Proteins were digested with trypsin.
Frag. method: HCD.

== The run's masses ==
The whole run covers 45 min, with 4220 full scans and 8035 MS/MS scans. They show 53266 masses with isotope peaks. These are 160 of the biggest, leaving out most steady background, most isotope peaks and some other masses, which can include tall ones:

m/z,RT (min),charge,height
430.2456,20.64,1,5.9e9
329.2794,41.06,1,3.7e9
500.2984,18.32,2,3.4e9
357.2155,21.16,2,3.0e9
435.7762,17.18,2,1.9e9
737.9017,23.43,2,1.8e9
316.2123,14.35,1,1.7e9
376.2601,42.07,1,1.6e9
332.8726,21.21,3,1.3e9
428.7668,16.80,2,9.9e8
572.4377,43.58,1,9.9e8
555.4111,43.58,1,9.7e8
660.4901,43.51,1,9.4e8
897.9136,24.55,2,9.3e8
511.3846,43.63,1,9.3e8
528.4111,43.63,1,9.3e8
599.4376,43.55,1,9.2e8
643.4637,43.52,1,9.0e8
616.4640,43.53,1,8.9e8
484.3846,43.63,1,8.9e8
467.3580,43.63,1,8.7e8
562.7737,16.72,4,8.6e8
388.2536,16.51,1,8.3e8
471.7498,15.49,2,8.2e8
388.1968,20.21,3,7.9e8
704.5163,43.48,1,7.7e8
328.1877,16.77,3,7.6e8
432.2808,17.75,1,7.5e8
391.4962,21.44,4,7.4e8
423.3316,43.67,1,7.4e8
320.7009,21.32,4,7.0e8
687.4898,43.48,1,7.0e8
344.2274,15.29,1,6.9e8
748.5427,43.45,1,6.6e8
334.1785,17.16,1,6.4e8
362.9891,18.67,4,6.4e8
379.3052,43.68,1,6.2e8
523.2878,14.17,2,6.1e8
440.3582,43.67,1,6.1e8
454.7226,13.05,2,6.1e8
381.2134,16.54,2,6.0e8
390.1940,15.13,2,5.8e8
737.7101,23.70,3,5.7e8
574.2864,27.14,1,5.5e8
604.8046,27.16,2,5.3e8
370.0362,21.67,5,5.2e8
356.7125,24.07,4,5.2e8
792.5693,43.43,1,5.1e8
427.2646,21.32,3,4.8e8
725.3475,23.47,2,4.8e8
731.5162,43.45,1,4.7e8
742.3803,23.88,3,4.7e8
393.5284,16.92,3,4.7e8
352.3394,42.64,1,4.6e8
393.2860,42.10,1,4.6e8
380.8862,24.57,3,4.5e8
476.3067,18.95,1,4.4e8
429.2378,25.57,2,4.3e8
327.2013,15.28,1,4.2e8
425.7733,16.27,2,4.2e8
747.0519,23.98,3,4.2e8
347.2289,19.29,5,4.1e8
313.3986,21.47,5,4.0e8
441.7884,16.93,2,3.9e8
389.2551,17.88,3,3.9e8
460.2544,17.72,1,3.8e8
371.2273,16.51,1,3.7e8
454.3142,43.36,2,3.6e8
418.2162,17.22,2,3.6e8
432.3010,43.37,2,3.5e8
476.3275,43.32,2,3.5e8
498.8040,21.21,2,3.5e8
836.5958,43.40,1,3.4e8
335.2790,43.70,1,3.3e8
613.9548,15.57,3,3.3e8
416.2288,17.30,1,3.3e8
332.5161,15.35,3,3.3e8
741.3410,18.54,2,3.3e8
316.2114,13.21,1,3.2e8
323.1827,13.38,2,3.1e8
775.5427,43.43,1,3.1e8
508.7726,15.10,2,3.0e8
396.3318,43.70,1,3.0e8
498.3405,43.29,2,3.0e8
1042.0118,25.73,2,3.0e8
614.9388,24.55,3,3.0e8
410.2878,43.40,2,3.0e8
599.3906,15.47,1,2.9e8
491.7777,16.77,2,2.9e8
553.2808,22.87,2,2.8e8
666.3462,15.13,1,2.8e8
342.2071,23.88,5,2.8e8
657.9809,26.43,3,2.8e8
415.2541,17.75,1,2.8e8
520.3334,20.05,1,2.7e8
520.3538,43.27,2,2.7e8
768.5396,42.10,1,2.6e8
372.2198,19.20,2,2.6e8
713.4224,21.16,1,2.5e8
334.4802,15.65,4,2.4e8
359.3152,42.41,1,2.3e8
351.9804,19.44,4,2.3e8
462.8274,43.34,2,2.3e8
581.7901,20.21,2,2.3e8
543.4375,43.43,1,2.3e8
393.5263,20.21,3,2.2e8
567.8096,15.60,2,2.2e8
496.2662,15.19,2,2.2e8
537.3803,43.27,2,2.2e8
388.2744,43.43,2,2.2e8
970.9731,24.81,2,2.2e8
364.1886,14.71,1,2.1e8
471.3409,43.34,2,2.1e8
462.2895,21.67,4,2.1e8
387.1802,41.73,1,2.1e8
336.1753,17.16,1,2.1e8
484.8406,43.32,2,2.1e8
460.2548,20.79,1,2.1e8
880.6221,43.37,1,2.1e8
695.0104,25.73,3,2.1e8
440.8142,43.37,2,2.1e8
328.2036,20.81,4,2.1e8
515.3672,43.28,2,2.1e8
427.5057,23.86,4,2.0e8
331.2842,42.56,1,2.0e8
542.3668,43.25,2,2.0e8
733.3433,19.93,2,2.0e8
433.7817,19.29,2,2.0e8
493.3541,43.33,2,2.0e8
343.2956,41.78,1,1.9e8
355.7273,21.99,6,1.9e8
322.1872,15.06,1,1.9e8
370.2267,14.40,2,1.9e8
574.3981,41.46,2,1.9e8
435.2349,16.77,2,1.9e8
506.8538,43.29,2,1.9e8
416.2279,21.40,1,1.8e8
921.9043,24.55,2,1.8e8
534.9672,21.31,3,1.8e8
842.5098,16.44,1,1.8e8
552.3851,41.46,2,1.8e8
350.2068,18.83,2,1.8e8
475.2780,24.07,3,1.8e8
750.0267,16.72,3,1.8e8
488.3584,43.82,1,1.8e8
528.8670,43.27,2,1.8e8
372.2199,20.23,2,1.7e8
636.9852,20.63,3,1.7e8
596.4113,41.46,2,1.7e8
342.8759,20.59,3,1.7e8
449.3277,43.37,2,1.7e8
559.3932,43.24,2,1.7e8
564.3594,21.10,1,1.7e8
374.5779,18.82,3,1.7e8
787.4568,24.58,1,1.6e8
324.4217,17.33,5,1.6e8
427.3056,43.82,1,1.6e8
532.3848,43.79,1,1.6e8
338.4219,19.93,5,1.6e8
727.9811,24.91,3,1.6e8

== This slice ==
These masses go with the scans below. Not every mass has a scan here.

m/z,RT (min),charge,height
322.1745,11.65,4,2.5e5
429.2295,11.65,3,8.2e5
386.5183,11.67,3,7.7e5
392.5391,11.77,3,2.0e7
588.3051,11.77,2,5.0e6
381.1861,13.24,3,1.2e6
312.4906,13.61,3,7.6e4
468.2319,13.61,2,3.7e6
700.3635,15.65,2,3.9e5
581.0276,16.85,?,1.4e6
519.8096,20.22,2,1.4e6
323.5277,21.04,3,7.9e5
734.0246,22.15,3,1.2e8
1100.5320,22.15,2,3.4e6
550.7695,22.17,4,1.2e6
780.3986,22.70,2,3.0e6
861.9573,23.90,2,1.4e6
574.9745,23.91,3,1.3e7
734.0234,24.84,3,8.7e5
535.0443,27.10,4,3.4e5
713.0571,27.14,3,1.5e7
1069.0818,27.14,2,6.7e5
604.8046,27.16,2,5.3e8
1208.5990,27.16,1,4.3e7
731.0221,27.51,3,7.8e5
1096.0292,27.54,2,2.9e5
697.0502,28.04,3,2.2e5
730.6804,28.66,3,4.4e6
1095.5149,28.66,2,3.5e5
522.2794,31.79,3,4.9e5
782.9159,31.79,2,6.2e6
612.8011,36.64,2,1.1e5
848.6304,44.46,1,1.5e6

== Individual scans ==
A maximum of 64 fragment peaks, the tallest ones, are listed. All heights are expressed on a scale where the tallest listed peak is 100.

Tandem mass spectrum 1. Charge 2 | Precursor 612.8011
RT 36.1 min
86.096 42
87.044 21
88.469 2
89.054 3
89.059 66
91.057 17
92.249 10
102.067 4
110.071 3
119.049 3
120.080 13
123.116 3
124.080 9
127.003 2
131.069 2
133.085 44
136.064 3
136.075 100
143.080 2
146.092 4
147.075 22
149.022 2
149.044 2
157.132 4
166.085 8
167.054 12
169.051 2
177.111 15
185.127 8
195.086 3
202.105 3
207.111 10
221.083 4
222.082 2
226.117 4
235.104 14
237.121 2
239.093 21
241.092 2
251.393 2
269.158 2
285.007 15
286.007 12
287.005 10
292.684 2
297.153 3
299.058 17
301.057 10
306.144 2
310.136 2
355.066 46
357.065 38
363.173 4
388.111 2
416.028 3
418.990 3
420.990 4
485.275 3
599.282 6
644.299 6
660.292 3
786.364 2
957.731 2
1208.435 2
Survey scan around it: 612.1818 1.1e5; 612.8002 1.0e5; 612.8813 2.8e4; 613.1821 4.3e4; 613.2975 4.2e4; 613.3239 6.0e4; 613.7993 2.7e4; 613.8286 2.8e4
Ranked matches:
1) LAAQEM(ox)LAAYAG	fairly high, 90%
Annotation: 86.096: L/I immonium; 136.075: Y immonium; 147.075: y2; 157.132: a2; 185.127: b2; 306.144: int. AAY; 310.136: y3; 660.292: b6

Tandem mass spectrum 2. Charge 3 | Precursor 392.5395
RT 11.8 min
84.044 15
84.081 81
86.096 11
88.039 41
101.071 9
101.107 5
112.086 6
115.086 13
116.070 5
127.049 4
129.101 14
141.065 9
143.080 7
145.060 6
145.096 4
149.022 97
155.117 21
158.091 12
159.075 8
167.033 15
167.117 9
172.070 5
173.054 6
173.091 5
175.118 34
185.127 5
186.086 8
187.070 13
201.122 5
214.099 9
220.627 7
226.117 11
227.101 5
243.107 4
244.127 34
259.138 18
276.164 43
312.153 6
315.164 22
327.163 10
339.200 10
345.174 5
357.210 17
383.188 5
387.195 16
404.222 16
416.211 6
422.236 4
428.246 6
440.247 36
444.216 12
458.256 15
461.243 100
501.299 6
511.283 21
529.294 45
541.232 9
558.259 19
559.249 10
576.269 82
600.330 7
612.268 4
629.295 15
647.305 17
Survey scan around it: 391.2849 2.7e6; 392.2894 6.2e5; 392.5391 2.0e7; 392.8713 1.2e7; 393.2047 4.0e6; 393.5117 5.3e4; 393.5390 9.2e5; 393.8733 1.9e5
Ranked matches:
1) KDLTAADGQTR	high, 99%
Annotation: 84.044: Q-NH3 immonium; 84.081: K-NH3 immonium; 86.096: L/I immonium; 88.039: D immonium; 101.071: Q immonium; 101.107: a1; 112.086: R-NH3 immonium; 115.086: int. AA-CO; 143.080: int. AA; 145.060: int. DG-CO; 145.096: int. TA-CO; 158.091: y1-NH3; 159.075: int. AD-CO; 173.054: int. DG; 173.091: int. TA; 175.118: y1; 186.086: int. GQ; 187.070: int. AD; 220.627: b4-H2O 2+; 226.117: b2-H2O; 227.101: b2-NH3; 244.127: b2; 259.138: y2-NH3; 276.164: y2; 339.200: b3-H2O; 357.210: b3; 387.195: y3-NH3; 404.222: y3; 440.247: b4-H2O; 444.216: y4-NH3; 458.256: b4; 461.243: y4; 501.299: a5; 511.283: b5-H2O; 529.294: b5; 558.259: y5-H2O; 576.269: y5; 600.330: b6; 629.295: y6-H2O; 647.305: y6

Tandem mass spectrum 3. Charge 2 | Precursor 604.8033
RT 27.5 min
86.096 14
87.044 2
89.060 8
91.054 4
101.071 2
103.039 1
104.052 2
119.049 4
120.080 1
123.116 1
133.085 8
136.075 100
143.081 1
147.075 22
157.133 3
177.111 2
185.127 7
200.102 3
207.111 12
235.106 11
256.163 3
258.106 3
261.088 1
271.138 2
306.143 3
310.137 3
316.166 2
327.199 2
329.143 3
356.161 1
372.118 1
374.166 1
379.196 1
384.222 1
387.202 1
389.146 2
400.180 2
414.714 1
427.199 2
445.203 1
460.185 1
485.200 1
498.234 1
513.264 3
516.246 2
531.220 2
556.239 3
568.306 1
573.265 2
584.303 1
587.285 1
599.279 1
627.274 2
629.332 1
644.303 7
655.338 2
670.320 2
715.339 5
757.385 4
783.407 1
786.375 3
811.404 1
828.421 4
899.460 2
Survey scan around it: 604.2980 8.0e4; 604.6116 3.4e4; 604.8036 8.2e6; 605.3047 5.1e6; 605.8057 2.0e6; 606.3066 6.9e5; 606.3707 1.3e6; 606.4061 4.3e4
Relative to scan 1, the neutral mass is about 16.00 Da lighter. Recurring here: scan 1's b2, y2 and y3. Moved by the same mass: scan 1's b6 to 644.303.
Ranked matches:
1) LAAQEMLAAYAG	high, 99%
Annotation: 86.096: L/I immonium; 101.071: Q immonium; 104.052: M immonium; 136.075: Y immonium; 143.081: int. AA; 147.075: y2; 157.133: a2; 185.127: b2; 200.102: int. AQ; 207.111: int. AY-CO; 235.106: int. AY; 256.163: b3; 258.106: int. QE; 261.088: int. EM; 271.138: int. AAQ; 306.143: int. AAY; 310.137: y3; 316.166: int. MLA; 329.143: int. AQE; 384.222: b4; 387.202: int. MLAA; 389.146: int. QEM; 400.180: int. AAQE; 460.185: int. AQEM; 513.264: b5; 627.274: b6-NH3; 644.303: b6; 757.385: b7; 828.421: b8; 899.460: b9

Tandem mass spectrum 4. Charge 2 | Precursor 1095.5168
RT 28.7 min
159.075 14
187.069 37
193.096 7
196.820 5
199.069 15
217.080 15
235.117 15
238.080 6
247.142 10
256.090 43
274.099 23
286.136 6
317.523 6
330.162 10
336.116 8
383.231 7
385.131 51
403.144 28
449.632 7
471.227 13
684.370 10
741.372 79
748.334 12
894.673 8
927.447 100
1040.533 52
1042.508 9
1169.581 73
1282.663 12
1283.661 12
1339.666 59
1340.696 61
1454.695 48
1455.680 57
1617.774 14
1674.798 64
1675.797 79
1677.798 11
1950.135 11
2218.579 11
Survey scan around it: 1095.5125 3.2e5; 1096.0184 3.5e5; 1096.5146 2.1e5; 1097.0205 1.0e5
Ranked matches:
1) DASELGYDGIEIWGGRPHAF	high, 99%
Annotation: 159.075: a2; 187.069: b2; 199.069: int. SE-H2O; 217.080: int. SE; 235.117: int. PH; 256.090: b3-H2O; 274.099: b3; 286.136: int. DGI; 330.162: int. SEL; 336.116: int. GYD; 385.131: b4-H2O; 403.144: b4; 471.227: y4; 684.370: y6; 741.372: y7; 927.447: y8; 1040.533: y9; 1169.581: y10; 1282.663: y11; 1283.661: y11 M+1; 1339.666: y12; 1454.695: y13; 1617.774: y14; 1674.798: y15; 1675.797: y15 M+1

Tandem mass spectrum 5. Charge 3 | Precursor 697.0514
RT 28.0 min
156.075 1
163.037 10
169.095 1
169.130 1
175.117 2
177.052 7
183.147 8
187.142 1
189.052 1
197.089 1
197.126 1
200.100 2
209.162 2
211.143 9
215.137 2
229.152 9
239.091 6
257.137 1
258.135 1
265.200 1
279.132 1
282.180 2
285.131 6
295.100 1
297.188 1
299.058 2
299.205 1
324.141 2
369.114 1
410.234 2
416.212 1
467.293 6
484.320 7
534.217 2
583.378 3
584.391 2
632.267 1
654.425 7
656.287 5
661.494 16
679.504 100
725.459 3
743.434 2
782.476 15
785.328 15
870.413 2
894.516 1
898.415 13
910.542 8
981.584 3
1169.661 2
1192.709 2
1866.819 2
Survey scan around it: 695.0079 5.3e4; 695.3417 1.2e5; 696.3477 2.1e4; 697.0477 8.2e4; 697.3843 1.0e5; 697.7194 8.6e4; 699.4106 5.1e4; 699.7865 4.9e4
Ranked matches:
1) HFWNAEIPLAQGAAVPLVR	high, 99%
Annotation: 175.117: y1; 200.100: int. GAA; 257.137: a2; 282.180: int. PLA; 285.131: b2; 410.234: int. PLAQ; 467.293: y4-NH3; 484.320: y4; 583.378: y5; 654.425: y6; 656.287: b5; 725.459: y7; 782.476: y8; 785.328: b6; 870.413: a7; 898.415: b7; 910.542: y9; 981.584: y10

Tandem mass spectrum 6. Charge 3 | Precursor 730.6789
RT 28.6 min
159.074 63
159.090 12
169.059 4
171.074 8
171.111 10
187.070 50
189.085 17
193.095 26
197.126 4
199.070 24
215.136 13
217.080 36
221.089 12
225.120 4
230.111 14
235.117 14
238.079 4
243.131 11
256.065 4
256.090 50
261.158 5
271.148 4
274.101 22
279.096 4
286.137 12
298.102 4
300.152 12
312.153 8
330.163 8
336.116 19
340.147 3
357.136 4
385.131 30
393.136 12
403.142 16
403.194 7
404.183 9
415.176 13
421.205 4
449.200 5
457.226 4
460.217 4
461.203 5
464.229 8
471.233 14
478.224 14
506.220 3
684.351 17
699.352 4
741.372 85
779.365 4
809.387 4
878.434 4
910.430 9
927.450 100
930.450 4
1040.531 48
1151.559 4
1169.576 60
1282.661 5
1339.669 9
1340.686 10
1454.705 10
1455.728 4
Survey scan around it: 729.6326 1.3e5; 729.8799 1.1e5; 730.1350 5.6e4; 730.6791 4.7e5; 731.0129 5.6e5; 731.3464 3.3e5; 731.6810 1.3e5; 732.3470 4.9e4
Same neutral mass as scan 4, in a different charge state and at about the same time. Recurring here: scan 4's y4, y7, y8, y9, y10, y11, y12 and y13.
Ranked matches:
1) DASELGYDGIEIWGGRPHAF	high, 99%
Annotation: 159.074: a2; 159.090: W immonium; 169.059: b2-H2O; 171.111: int. LG; 187.070: b2; 189.085: int. SE-CO; 193.095: int. GY-CO; 199.070: int. SE-H2O; 215.136: int. EL-CO; 217.080: int. SE; 221.089: int. GY; 225.120: int. EL-H2O; 235.117: int. PH; 243.131: int. EL; 256.090: b3-H2O; 271.148: int. GGR; 274.101: b3; 279.096: int. YD; 286.137: int. DGI; 300.152: int. ELG; 312.153: int. SEL-H2O; 330.163: int. SEL; 336.116: int. GYD; 385.131: b4-H2O; 393.136: int. GYDG; 403.142: b4; 415.176: int. DGIE; 449.200: int. LGYD; 457.226: int. WGGR; 464.229: y8 2+; 471.233: y4; 684.351: y6; 741.372: y7; 809.387: y14 2+; 910.430: y8-NH3; 927.450: y8; 1040.531: y9; 1151.559: y10-H2O; 1169.576: y10; 1282.661: y11; 1339.669: y12; 1454.705: y13

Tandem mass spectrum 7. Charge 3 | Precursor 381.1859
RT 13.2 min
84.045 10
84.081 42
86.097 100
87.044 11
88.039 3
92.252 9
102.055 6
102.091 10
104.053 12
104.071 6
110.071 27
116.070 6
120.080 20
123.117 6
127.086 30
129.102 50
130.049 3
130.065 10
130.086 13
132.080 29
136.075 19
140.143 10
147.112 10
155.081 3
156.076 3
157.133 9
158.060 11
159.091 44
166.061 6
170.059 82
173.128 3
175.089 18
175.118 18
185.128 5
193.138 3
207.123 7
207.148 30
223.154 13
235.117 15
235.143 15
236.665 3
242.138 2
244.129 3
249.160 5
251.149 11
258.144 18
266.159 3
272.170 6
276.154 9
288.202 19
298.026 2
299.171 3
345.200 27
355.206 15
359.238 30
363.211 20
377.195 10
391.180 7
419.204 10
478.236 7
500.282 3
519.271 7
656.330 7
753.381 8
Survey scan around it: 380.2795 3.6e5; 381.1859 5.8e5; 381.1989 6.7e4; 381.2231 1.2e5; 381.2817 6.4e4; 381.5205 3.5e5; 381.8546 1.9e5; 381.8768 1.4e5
Ranked matches:
1) WAMPHKDEK	high, 99%
Annotation: 84.045: E-H2O immonium; 84.081: K-NH3 immonium; 88.039: D immonium; 102.055: E immonium; 104.053: M immonium; 110.071: H immonium; 129.102: y1-H2O; 130.065: y2-NH3 2+; 130.086: y1-NH3; 147.112: y1; 159.091: W immonium; 258.144: y2-H2O; 276.154: y2; 377.195: y6 2+; 391.180: y3; 478.236: y8 2+; 519.271: y4; 656.330: y5; 753.381: y6

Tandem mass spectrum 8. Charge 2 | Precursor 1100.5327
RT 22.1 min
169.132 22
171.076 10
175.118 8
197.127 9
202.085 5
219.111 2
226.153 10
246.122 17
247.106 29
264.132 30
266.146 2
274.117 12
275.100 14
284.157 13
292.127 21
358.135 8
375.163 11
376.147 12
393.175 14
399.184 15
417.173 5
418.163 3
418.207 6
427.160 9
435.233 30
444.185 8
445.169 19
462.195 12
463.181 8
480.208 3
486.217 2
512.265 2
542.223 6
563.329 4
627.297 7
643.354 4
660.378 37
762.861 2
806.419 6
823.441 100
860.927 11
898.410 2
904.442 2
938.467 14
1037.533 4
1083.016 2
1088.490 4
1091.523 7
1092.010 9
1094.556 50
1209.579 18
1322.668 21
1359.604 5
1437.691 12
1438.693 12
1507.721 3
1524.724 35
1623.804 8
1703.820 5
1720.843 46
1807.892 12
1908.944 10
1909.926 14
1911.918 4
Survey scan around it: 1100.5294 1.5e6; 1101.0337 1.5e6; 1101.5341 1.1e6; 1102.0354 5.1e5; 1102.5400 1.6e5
Ranked matches:
1) QYTSPVSDLDGVDYPKPYR	high, 99%
Annotation: 169.132: int. PV-CO; 175.118: y1; 197.127: int. PV; 226.153: int. PK; 264.132: a2; 266.146: int. SPV-H2O; 274.117: b2-H2O; 275.100: b2-NH3; 284.157: int. SPV; 292.127: b2; 375.163: b3-H2O; 376.147: b3-NH3; 393.175: b3; 399.184: int. PVSD; 418.207: y3-NH3; 435.233: y3; 462.195: b4-H2O; 463.181: b4-NH3; 480.208: b4; 512.265: int. PVSDL; 563.329: y4; 627.297: int. PVSDLD; 643.354: y5-NH3; 660.378: y5; 762.861: y13 2+; 806.419: y6-NH3; 823.441: y6; 860.927: y15 2+; 904.442: y16 2+; 938.467: y7; 1037.533: y8; 1088.490: b10-H2O; 1091.523: parent-H2O 2+; 1092.010: parent-NH3 2+; 1094.556: y9; 1209.579: y10; 1322.668: y11; 1359.604: b13-H2O; 1437.691: y12; 1438.693: y12 M+1; 1524.724: y13; 1623.804: y14; 1703.820: y15-NH3; 1720.843: y15; 1807.892: y16

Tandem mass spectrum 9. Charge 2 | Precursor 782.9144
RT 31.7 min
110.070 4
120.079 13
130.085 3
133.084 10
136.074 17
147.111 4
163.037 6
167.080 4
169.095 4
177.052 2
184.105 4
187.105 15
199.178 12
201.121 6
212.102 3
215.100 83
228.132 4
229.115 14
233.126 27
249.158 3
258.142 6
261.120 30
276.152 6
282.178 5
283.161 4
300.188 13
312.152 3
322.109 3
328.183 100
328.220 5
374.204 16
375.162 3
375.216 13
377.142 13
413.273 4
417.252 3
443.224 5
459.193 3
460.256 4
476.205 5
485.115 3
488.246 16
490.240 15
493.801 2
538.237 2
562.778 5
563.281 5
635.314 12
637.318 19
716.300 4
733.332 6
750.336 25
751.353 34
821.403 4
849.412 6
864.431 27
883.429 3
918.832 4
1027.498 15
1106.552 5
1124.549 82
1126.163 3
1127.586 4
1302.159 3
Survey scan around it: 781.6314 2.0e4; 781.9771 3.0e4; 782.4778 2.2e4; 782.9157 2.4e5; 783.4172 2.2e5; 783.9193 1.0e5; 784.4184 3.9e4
Ranked matches:
1) VDLLPYLNFDVEK	high, 99%
Annotation: 120.079: F immonium; 130.085: y1-NH3; 136.074: Y immonium; 147.111: y1; 187.105: a2; 201.121: int. DL-CO; 215.100: b2; 228.132: int. LN; 229.115: int. DL; 233.126: int. PY-CO; 258.142: y2-H2O; 261.120: int. PY; 276.152: y2; 300.188: a3; 328.183: b3; 374.204: int. LPY; 375.216: y3; 377.142: int. NFD; 476.205: int. NFDV; 488.246: int. PYLN; 490.240: y4; 562.778: y9 2+; 563.281: y9 2+ M+1; 635.314: int. PYLNF; 637.318: y5; 750.336: int. PYLNFD; 751.353: y6; 864.431: y7; 1027.498: y8; 1124.549: y9

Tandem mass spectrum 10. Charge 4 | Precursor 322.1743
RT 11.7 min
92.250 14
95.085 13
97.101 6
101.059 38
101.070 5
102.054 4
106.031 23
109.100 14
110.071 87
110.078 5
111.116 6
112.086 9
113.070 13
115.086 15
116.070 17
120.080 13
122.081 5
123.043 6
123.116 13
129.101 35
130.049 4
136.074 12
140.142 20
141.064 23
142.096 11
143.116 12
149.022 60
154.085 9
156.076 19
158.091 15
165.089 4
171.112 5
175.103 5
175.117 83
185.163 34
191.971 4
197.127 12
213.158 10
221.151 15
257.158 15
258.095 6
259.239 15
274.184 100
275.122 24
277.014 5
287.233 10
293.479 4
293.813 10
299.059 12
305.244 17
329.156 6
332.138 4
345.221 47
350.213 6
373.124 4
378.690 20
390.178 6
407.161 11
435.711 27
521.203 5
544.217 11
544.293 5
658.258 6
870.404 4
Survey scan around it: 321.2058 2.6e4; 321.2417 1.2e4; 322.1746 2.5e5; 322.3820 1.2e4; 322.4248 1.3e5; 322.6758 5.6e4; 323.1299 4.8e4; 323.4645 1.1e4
Ranked matches:
1) VLHHGPDNAAVR	high, 99%
Annotation: 110.071: H immonium; 112.086: R-NH3 immonium; 143.116: int. AV-CO; 158.091: y1-NH3; 171.112: int. AV; 175.117: y1; 185.163: a2; 213.158: b2; 257.158: y2-NH3; 274.184: y2; 275.122: int. HH; 345.221: y3; 350.213: b3; 378.690: b7 2+; 407.161: int. HGPD; 435.711: b8 2+; 544.293: b5

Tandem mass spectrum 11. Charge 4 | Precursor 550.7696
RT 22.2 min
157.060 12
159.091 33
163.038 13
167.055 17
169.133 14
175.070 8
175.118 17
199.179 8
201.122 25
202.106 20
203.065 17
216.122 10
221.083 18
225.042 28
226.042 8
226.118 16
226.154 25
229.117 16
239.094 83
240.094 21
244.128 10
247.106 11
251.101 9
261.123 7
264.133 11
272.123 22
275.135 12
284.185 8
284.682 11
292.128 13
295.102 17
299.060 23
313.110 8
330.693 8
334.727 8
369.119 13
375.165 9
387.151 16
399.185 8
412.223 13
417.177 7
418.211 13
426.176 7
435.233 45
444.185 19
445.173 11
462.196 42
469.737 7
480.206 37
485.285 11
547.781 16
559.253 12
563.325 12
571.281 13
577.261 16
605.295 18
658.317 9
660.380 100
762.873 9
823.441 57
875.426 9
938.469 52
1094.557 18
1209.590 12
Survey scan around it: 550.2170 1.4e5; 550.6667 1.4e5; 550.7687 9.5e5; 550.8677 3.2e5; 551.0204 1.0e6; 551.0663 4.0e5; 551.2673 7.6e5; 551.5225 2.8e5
Same neutral mass as scan 8, at another charge and at about the same time. Shared peaks include that scan's y3, y4, y5, y6, y7, y9, y10 and y13 2+.
Ranked matches:
1) QYTSPVSDLDGVDYPKPYR	high, 99%
Annotation: 175.070: int. SD-CO; 175.118: y1; 201.122: int. DL-CO; 203.065: int. SD; 226.154: int. PK; 229.117: int. DL; 261.123: int. YP; 264.133: a2; 272.123: int. DGV; 292.128: b2; 330.693: y5 2+; 375.165: b3-H2O; 387.151: int. DGVD; 399.185: int. PVSD; 412.223: y6 2+; 435.233: y3; 462.196: b4-H2O; 469.737: y7 2+; 480.206: b4; 547.781: y9 2+; 559.253: b5-H2O; 563.325: y4; 577.261: b5; 605.295: y10 2+; 658.317: b6-H2O; 660.380: y5; 762.873: y13 2+; 823.441: y6; 938.469: y7; 1094.557: y9; 1209.590: y10

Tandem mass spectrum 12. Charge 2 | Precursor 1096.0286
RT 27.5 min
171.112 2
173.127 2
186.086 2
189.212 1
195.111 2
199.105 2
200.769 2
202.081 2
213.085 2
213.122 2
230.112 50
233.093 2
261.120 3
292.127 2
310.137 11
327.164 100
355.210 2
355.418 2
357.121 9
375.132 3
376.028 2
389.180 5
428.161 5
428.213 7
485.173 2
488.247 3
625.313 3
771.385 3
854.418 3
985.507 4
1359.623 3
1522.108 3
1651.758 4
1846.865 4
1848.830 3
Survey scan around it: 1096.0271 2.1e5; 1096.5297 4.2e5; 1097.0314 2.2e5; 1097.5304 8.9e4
Ranked matches:
1) EMNAGYTLISAAHAGYLTPPN	fairly high, 90%
Annotation: 171.112: int. TP-CO; 186.086: int. NA; 195.111: int. PP; 199.105: int. TP; 213.085: y2-NH3; 230.112: y2; 233.093: a2; 292.127: int. AGY; 310.137: y3-NH3; 327.164: y3; 357.121: b3-H2O; 375.132: b3; 428.161: b4-H2O; 428.213: y4; 485.173: b5-H2O; 1359.623: b13; 1846.865: b18-H2O

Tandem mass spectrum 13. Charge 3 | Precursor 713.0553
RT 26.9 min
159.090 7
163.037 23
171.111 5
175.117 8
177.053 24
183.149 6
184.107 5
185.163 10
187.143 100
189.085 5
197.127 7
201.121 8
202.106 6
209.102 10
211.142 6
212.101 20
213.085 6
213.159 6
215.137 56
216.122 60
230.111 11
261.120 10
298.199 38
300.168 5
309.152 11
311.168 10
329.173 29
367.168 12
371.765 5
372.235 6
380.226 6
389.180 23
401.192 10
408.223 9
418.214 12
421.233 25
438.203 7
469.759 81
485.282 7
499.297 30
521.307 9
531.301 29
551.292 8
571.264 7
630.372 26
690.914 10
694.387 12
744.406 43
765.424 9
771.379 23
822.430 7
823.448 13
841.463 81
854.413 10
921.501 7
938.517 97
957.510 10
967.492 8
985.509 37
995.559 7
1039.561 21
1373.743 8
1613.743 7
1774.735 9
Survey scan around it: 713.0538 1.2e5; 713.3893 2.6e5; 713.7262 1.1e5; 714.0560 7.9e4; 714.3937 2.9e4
Ranked matches:
1) TLISAAHAGYLTPPNVIWGR	high, 99%
Annotation: 159.090: W immonium; 175.117: y1; 184.107: int. PN-CO; 185.163: int. VI-CO; 187.143: a2; 197.127: b2-H2O; 201.121: int. IS; 209.102: int. AH; 212.101: int. PN; 213.159: int. VI; 215.137: b2; 230.111: int. SAA; 300.168: int. IW; 309.152: int. PPN; 311.168: int. PNV; 367.168: int. SAAH; 401.192: y3-NH3; 408.223: int. PPNV; 418.214: y3; 421.233: y7 2+; 469.759: y8 2+; 521.307: int. PPNVI; 531.301: y4; 630.372: y5; 694.387: b7; 744.406: y6; 765.424: b8; 822.430: b9; 841.463: y7; 921.501: y8-NH3; 938.517: y8; 957.510: a10; 967.492: b10-H2O; 985.509: b10; 1039.561: y9

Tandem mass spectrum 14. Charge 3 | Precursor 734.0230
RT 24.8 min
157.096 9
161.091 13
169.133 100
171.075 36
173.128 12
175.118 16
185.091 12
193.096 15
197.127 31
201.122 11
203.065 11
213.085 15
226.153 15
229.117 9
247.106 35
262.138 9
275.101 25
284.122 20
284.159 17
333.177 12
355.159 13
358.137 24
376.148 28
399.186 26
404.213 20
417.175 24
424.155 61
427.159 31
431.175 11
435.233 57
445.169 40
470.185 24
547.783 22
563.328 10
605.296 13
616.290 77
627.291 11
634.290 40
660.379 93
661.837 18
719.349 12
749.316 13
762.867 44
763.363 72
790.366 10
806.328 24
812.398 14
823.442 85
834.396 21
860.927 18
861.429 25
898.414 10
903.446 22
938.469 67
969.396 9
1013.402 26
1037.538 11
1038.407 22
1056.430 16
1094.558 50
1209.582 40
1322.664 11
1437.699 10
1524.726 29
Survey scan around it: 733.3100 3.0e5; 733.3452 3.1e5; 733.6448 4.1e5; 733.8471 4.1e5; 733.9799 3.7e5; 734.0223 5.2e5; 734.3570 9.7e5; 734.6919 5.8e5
The same neutral mass as scan 11, at another charge, but 3 min later. Shared peaks include scan 11's y5, y6, y7, y9, y9 2+, y10, y10 2+ and y13 2+.
Ranked matches:
1) QYTSPVSDLDGVDYPKPYR	high, 99%
Annotation: 157.096: int. GV; 169.133: int. PV-CO; 175.118: y1; 185.091: int. SP; 197.127: int. PV; 201.122: int. DL-CO; 203.065: int. SD; 226.153: int. PK; 229.117: int. DL; 275.101: b2-NH3; 284.159: int. SPV; 376.148: b3-NH3; 399.186: int. PVSD; 431.175: int. SDLD; 435.233: y3; 547.783: y9 2+; 563.328: y4; 605.296: y10 2+; 627.291: int. PVSDLD; 660.379: y5; 661.837: y11 2+; 719.349: y12 2+; 762.867: y13 2+; 763.363: b7; 812.398: y14 2+; 823.442: y6; 860.927: y15 2+; 861.429: y15 2+ M+1; 938.469: y7; 1037.538: y8; 1094.558: y9; 1209.582: y10; 1322.664: y11; 1437.699: y12; 1524.726: y13

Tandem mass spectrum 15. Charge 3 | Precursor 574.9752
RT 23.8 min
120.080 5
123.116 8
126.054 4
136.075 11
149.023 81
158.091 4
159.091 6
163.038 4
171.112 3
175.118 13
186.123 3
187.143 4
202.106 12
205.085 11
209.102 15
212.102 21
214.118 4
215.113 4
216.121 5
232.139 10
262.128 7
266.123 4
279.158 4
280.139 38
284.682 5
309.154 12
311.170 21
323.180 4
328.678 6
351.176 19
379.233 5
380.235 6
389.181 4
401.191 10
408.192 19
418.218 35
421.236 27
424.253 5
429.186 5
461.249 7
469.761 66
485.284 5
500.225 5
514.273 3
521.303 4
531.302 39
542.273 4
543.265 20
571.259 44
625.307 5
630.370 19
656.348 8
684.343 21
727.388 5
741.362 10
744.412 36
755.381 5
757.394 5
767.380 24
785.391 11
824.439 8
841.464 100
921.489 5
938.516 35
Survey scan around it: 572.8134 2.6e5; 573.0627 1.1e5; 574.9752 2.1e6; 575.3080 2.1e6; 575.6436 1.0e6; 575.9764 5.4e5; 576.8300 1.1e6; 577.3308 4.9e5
Against scan 13, this peptide measures about 414.24 Da lighter. The peaks in common include scan 13's y3, y4, y5, y6, y7, y7 2+, y8 and y8 2+. Shifted by that mass: that scan's b7 to 280.139 (b3 here), b8 to 351.176 (b4 here), b10 to 571.259 (b6 here).
Ranked matches:
1) AAHAGYLTPPNVIWGR	high, 99%
Annotation: 136.075: Y immonium; 158.091: y1-NH3; 159.091: W immonium; 175.118: y1; 186.123: int. NV-CO; 209.102: int. AH; 212.102: int. PN; 214.118: int. NV; 215.113: y2-NH3; 232.139: y2; 262.128: b3-H2O; 266.123: int. HAG; 280.139: b3; 309.154: int. PPN; 311.170: int. PNV; 323.180: a4; 351.176: b4; 401.191: y3-NH3; 418.218: y3; 421.236: y7 2+; 424.253: int. PNVI; 429.186: int. HAGY; 461.249: y8-NH3 2+; 469.761: y8 2+; 514.273: y4-NH3; 521.303: int. PPNVI; 531.302: y4; 543.265: a6; 571.259: b6; 630.370: y5; 656.348: a7; 684.343: b7; 727.388: y6-NH3; 744.412: y6; 757.394: a8; 767.380: b8-H2O; 785.391: b8; 824.439: y7-NH3; 841.464: y7; 921.489: y8-NH3; 938.516: y8

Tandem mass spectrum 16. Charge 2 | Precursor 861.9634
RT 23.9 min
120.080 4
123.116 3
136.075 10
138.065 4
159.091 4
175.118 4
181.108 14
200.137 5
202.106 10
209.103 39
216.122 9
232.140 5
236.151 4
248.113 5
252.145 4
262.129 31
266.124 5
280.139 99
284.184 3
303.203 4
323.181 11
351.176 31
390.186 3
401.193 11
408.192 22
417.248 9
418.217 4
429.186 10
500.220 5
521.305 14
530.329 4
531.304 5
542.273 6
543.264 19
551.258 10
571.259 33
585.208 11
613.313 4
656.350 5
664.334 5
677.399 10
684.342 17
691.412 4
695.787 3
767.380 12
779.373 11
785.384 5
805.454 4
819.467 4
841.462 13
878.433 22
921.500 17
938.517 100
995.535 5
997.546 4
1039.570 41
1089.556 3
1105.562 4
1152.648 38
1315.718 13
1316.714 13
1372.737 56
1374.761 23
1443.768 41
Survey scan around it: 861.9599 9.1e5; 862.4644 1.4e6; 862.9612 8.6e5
Same neutral mass as scan 15, in a different charge state and at about the same time. The peaks in common include scan 15's b7, b8, y1, y2, y3, y4, y7 and y8.
Ranked matches:
1) AAHAGYLTPPNVIWGR	fairly high, 90%
Annotation: 136.075: Y immonium; 159.091: W immonium; 175.118: y1; 181.108: int. AH-CO; 209.103: int. AH; 232.140: y2; 252.145: a3; 262.129: b3-H2O; 266.124: int. HAG; 280.139: b3; 323.181: a4; 351.176: b4; 390.186: b5-H2O; 401.193: y3-NH3; 408.192: b5; 418.217: y3; 429.186: int. HAGY; 521.305: int. PPNVI; 531.304: y4; 543.264: a6; 571.259: b6; 656.350: a7; 684.342: b7; 767.380: b8-H2O; 785.384: b8; 841.462: y7; 921.500: y8-NH3; 938.517: y8; 1039.570: y9; 1152.648: y10; 1315.718: y11; 1316.714: y11 M+1; 1372.737: y12; 1443.768: y13

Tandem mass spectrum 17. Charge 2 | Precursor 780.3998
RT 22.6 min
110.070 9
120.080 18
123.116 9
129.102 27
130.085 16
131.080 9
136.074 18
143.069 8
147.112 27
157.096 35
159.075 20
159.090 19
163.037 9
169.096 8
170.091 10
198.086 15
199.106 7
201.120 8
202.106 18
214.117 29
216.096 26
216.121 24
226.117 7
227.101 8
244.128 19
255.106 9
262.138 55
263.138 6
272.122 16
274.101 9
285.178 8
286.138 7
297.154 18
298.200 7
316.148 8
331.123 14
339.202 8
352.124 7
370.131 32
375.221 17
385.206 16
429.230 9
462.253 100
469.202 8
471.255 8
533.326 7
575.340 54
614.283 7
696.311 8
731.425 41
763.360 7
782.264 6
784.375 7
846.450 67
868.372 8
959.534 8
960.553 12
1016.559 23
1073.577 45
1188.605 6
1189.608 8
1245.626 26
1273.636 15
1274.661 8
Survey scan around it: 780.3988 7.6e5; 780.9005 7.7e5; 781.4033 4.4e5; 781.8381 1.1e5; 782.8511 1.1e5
Ranked matches:
1) VGGTGDGGIDGVISLDK	high, 99%
Annotation: 129.102: a2; 130.085: y1-NH3; 131.080: int. GT-CO; 147.112: y1; 157.096: b2; 159.075: int. GT; 198.086: int. GGT-H2O; 201.120: int. IS; 214.117: b3; 216.096: int. GGT; 244.128: y2-H2O; 262.138: y2; 272.122: int. DGV; 274.101: int. TGD; 286.138: int. GID; 297.154: b4-H2O; 316.148: int. SLD; 331.123: int. GTGD; 375.221: y3; 385.206: int. IDGV; 429.230: int. ISLD; 462.253: y4; 469.202: b6-H2O; 575.340: y5; 731.425: y7; 846.450: y8; 868.372: b11-H2O; 959.534: y9; 1016.559: y10; 1073.577: y11; 1188.605: y12; 1189.608: y12 M+1; 1245.626: y13

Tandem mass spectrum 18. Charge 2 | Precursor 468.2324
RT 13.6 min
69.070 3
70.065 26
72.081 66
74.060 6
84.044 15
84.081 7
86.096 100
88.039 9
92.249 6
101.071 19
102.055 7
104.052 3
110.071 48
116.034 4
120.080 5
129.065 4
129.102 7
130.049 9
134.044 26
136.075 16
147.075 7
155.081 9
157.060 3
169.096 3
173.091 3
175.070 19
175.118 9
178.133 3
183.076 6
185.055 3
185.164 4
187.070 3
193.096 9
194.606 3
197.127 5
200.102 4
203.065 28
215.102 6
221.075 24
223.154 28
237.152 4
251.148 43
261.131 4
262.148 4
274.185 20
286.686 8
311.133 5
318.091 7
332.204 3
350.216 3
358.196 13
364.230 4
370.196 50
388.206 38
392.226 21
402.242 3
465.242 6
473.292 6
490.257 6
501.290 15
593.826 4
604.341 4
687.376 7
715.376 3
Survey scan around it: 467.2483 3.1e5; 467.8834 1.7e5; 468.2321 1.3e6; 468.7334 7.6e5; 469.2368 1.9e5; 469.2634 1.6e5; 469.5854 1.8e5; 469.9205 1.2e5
Ranked matches:
1) HLHIVDSD	fairly high, 95%
Annotation: 72.081: V immonium; 86.096: L/I immonium; 88.039: D immonium; 110.071: H immonium; 116.034: y1-H2O; 134.044: y1; 203.065: y2-H2O; 215.102: int. VD; 221.075: y2; 223.154: a2; 251.148: b2; 318.091: y3-H2O; 350.216: int. HIV; 358.196: b6 2+; 364.230: int. LHI; 370.196: b3-H2O; 388.206: b3; 465.242: int. HIVD; 473.292: a4; 501.290: b4; 715.376: b6

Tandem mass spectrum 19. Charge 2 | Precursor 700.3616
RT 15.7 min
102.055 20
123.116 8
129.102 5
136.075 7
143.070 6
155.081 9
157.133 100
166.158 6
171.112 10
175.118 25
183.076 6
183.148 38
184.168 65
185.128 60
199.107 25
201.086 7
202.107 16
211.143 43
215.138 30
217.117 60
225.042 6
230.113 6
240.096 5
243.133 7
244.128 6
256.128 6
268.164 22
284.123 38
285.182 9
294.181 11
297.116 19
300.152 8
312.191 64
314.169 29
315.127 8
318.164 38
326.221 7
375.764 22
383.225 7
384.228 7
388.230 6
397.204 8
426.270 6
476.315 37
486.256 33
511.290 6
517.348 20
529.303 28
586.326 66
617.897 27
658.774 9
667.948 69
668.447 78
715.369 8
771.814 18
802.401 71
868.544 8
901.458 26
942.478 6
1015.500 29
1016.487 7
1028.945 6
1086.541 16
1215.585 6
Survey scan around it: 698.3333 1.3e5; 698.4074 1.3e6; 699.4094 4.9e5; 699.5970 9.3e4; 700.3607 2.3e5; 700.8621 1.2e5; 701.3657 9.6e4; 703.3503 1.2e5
Ranked matches:
1) ALEANVSEPTVNR	high, 99%
Annotation: 102.055: E immonium; 157.133: a2; 175.118: y1; 185.128: b2; 297.116: int. EAN-H2O; 314.169: b3; 315.127: int. EAN; 388.230: y3; 586.326: y5; 715.369: y6; 802.401: y7; 901.458: y8; 1015.500: y9; 1086.541: y10; 1215.585: y11

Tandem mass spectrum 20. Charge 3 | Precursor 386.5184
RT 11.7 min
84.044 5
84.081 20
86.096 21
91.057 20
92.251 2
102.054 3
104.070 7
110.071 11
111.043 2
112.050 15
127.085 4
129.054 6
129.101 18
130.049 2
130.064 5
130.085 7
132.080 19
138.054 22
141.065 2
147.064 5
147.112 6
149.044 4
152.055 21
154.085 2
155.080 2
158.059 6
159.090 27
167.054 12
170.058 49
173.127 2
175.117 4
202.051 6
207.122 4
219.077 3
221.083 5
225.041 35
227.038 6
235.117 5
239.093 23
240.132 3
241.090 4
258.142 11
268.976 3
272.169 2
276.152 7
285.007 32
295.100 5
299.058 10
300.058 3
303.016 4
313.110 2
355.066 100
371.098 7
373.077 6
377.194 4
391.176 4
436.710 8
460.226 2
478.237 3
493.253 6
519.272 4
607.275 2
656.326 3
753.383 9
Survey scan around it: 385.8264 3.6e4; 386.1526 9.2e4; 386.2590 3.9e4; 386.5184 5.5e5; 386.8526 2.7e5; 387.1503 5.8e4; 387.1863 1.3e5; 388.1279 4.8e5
Relative to scan 7, the neutral mass is about 16.00 Da heavier. Shared peaks include scan 7's y1, y2, y3, y4, y5, y6 and y6 2+.
Ranked matches:
1) WAM(ox)PHKDEK	fairly high, 90%
Annotation: 84.044: E-H2O immonium; 84.081: K-NH3 immonium; 102.054: E immonium; 110.071: H immonium; 129.101: y1-H2O; 130.064: y2-NH3 2+; 130.085: y1-NH3; 147.112: y1; 159.090: W immonium; 258.142: y2-H2O; 276.152: y2; 377.194: y6 2+; 391.176: y3; 519.272: y4; 656.326: y5; 753.383: y6

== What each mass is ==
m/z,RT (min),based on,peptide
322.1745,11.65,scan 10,VLHHGPDNAAVR
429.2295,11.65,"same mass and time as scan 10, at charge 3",VLHHGPDNAAVR
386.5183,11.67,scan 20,WAM(ox)PHKDEK
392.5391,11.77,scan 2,KDLTAADGQTR
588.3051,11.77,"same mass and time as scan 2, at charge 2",KDLTAADGQTR
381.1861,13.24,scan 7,WAMPHKDEK
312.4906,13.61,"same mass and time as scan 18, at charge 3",HLHIVDSD
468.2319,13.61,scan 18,HLHIVDSD
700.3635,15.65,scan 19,ALEANVSEPTVNR
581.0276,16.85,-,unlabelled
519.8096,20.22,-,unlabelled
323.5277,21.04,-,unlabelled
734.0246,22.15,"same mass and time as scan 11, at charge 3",QYTSPVSDLDGVDYPKPYR
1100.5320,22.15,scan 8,QYTSPVSDLDGVDYPKPYR
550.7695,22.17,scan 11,QYTSPVSDLDGVDYPKPYR
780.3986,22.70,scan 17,VGGTGDGGIDGVISLDK
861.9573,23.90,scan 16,AAHAGYLTPPNVIWGR
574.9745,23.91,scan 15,AAHAGYLTPPNVIWGR
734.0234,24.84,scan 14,QYTSPVSDLDGVDYPKPYR
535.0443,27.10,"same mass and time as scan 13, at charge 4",TLISAAHAGYLTPPNVIWGR
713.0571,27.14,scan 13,TLISAAHAGYLTPPNVIWGR
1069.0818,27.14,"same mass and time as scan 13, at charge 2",TLISAAHAGYLTPPNVIWGR
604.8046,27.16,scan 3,LAAQEMLAAYAG
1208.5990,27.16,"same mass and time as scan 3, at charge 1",LAAQEMLAAYAG
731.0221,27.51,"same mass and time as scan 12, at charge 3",EMNAGYTLISAAHAGYLTPPN
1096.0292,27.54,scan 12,EMNAGYTLISAAHAGYLTPPN
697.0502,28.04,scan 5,HFWNAEIPLAQGAAVPLVR
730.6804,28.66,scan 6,DASELGYDGIEIWGGRPHAF
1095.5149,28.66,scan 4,DASELGYDGIEIWGGRPHAF
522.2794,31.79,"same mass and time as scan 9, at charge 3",VDLLPYLNFDVEK
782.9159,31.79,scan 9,VDLLPYLNFDVEK
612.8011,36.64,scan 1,LAAQEM(ox)LAAYAG
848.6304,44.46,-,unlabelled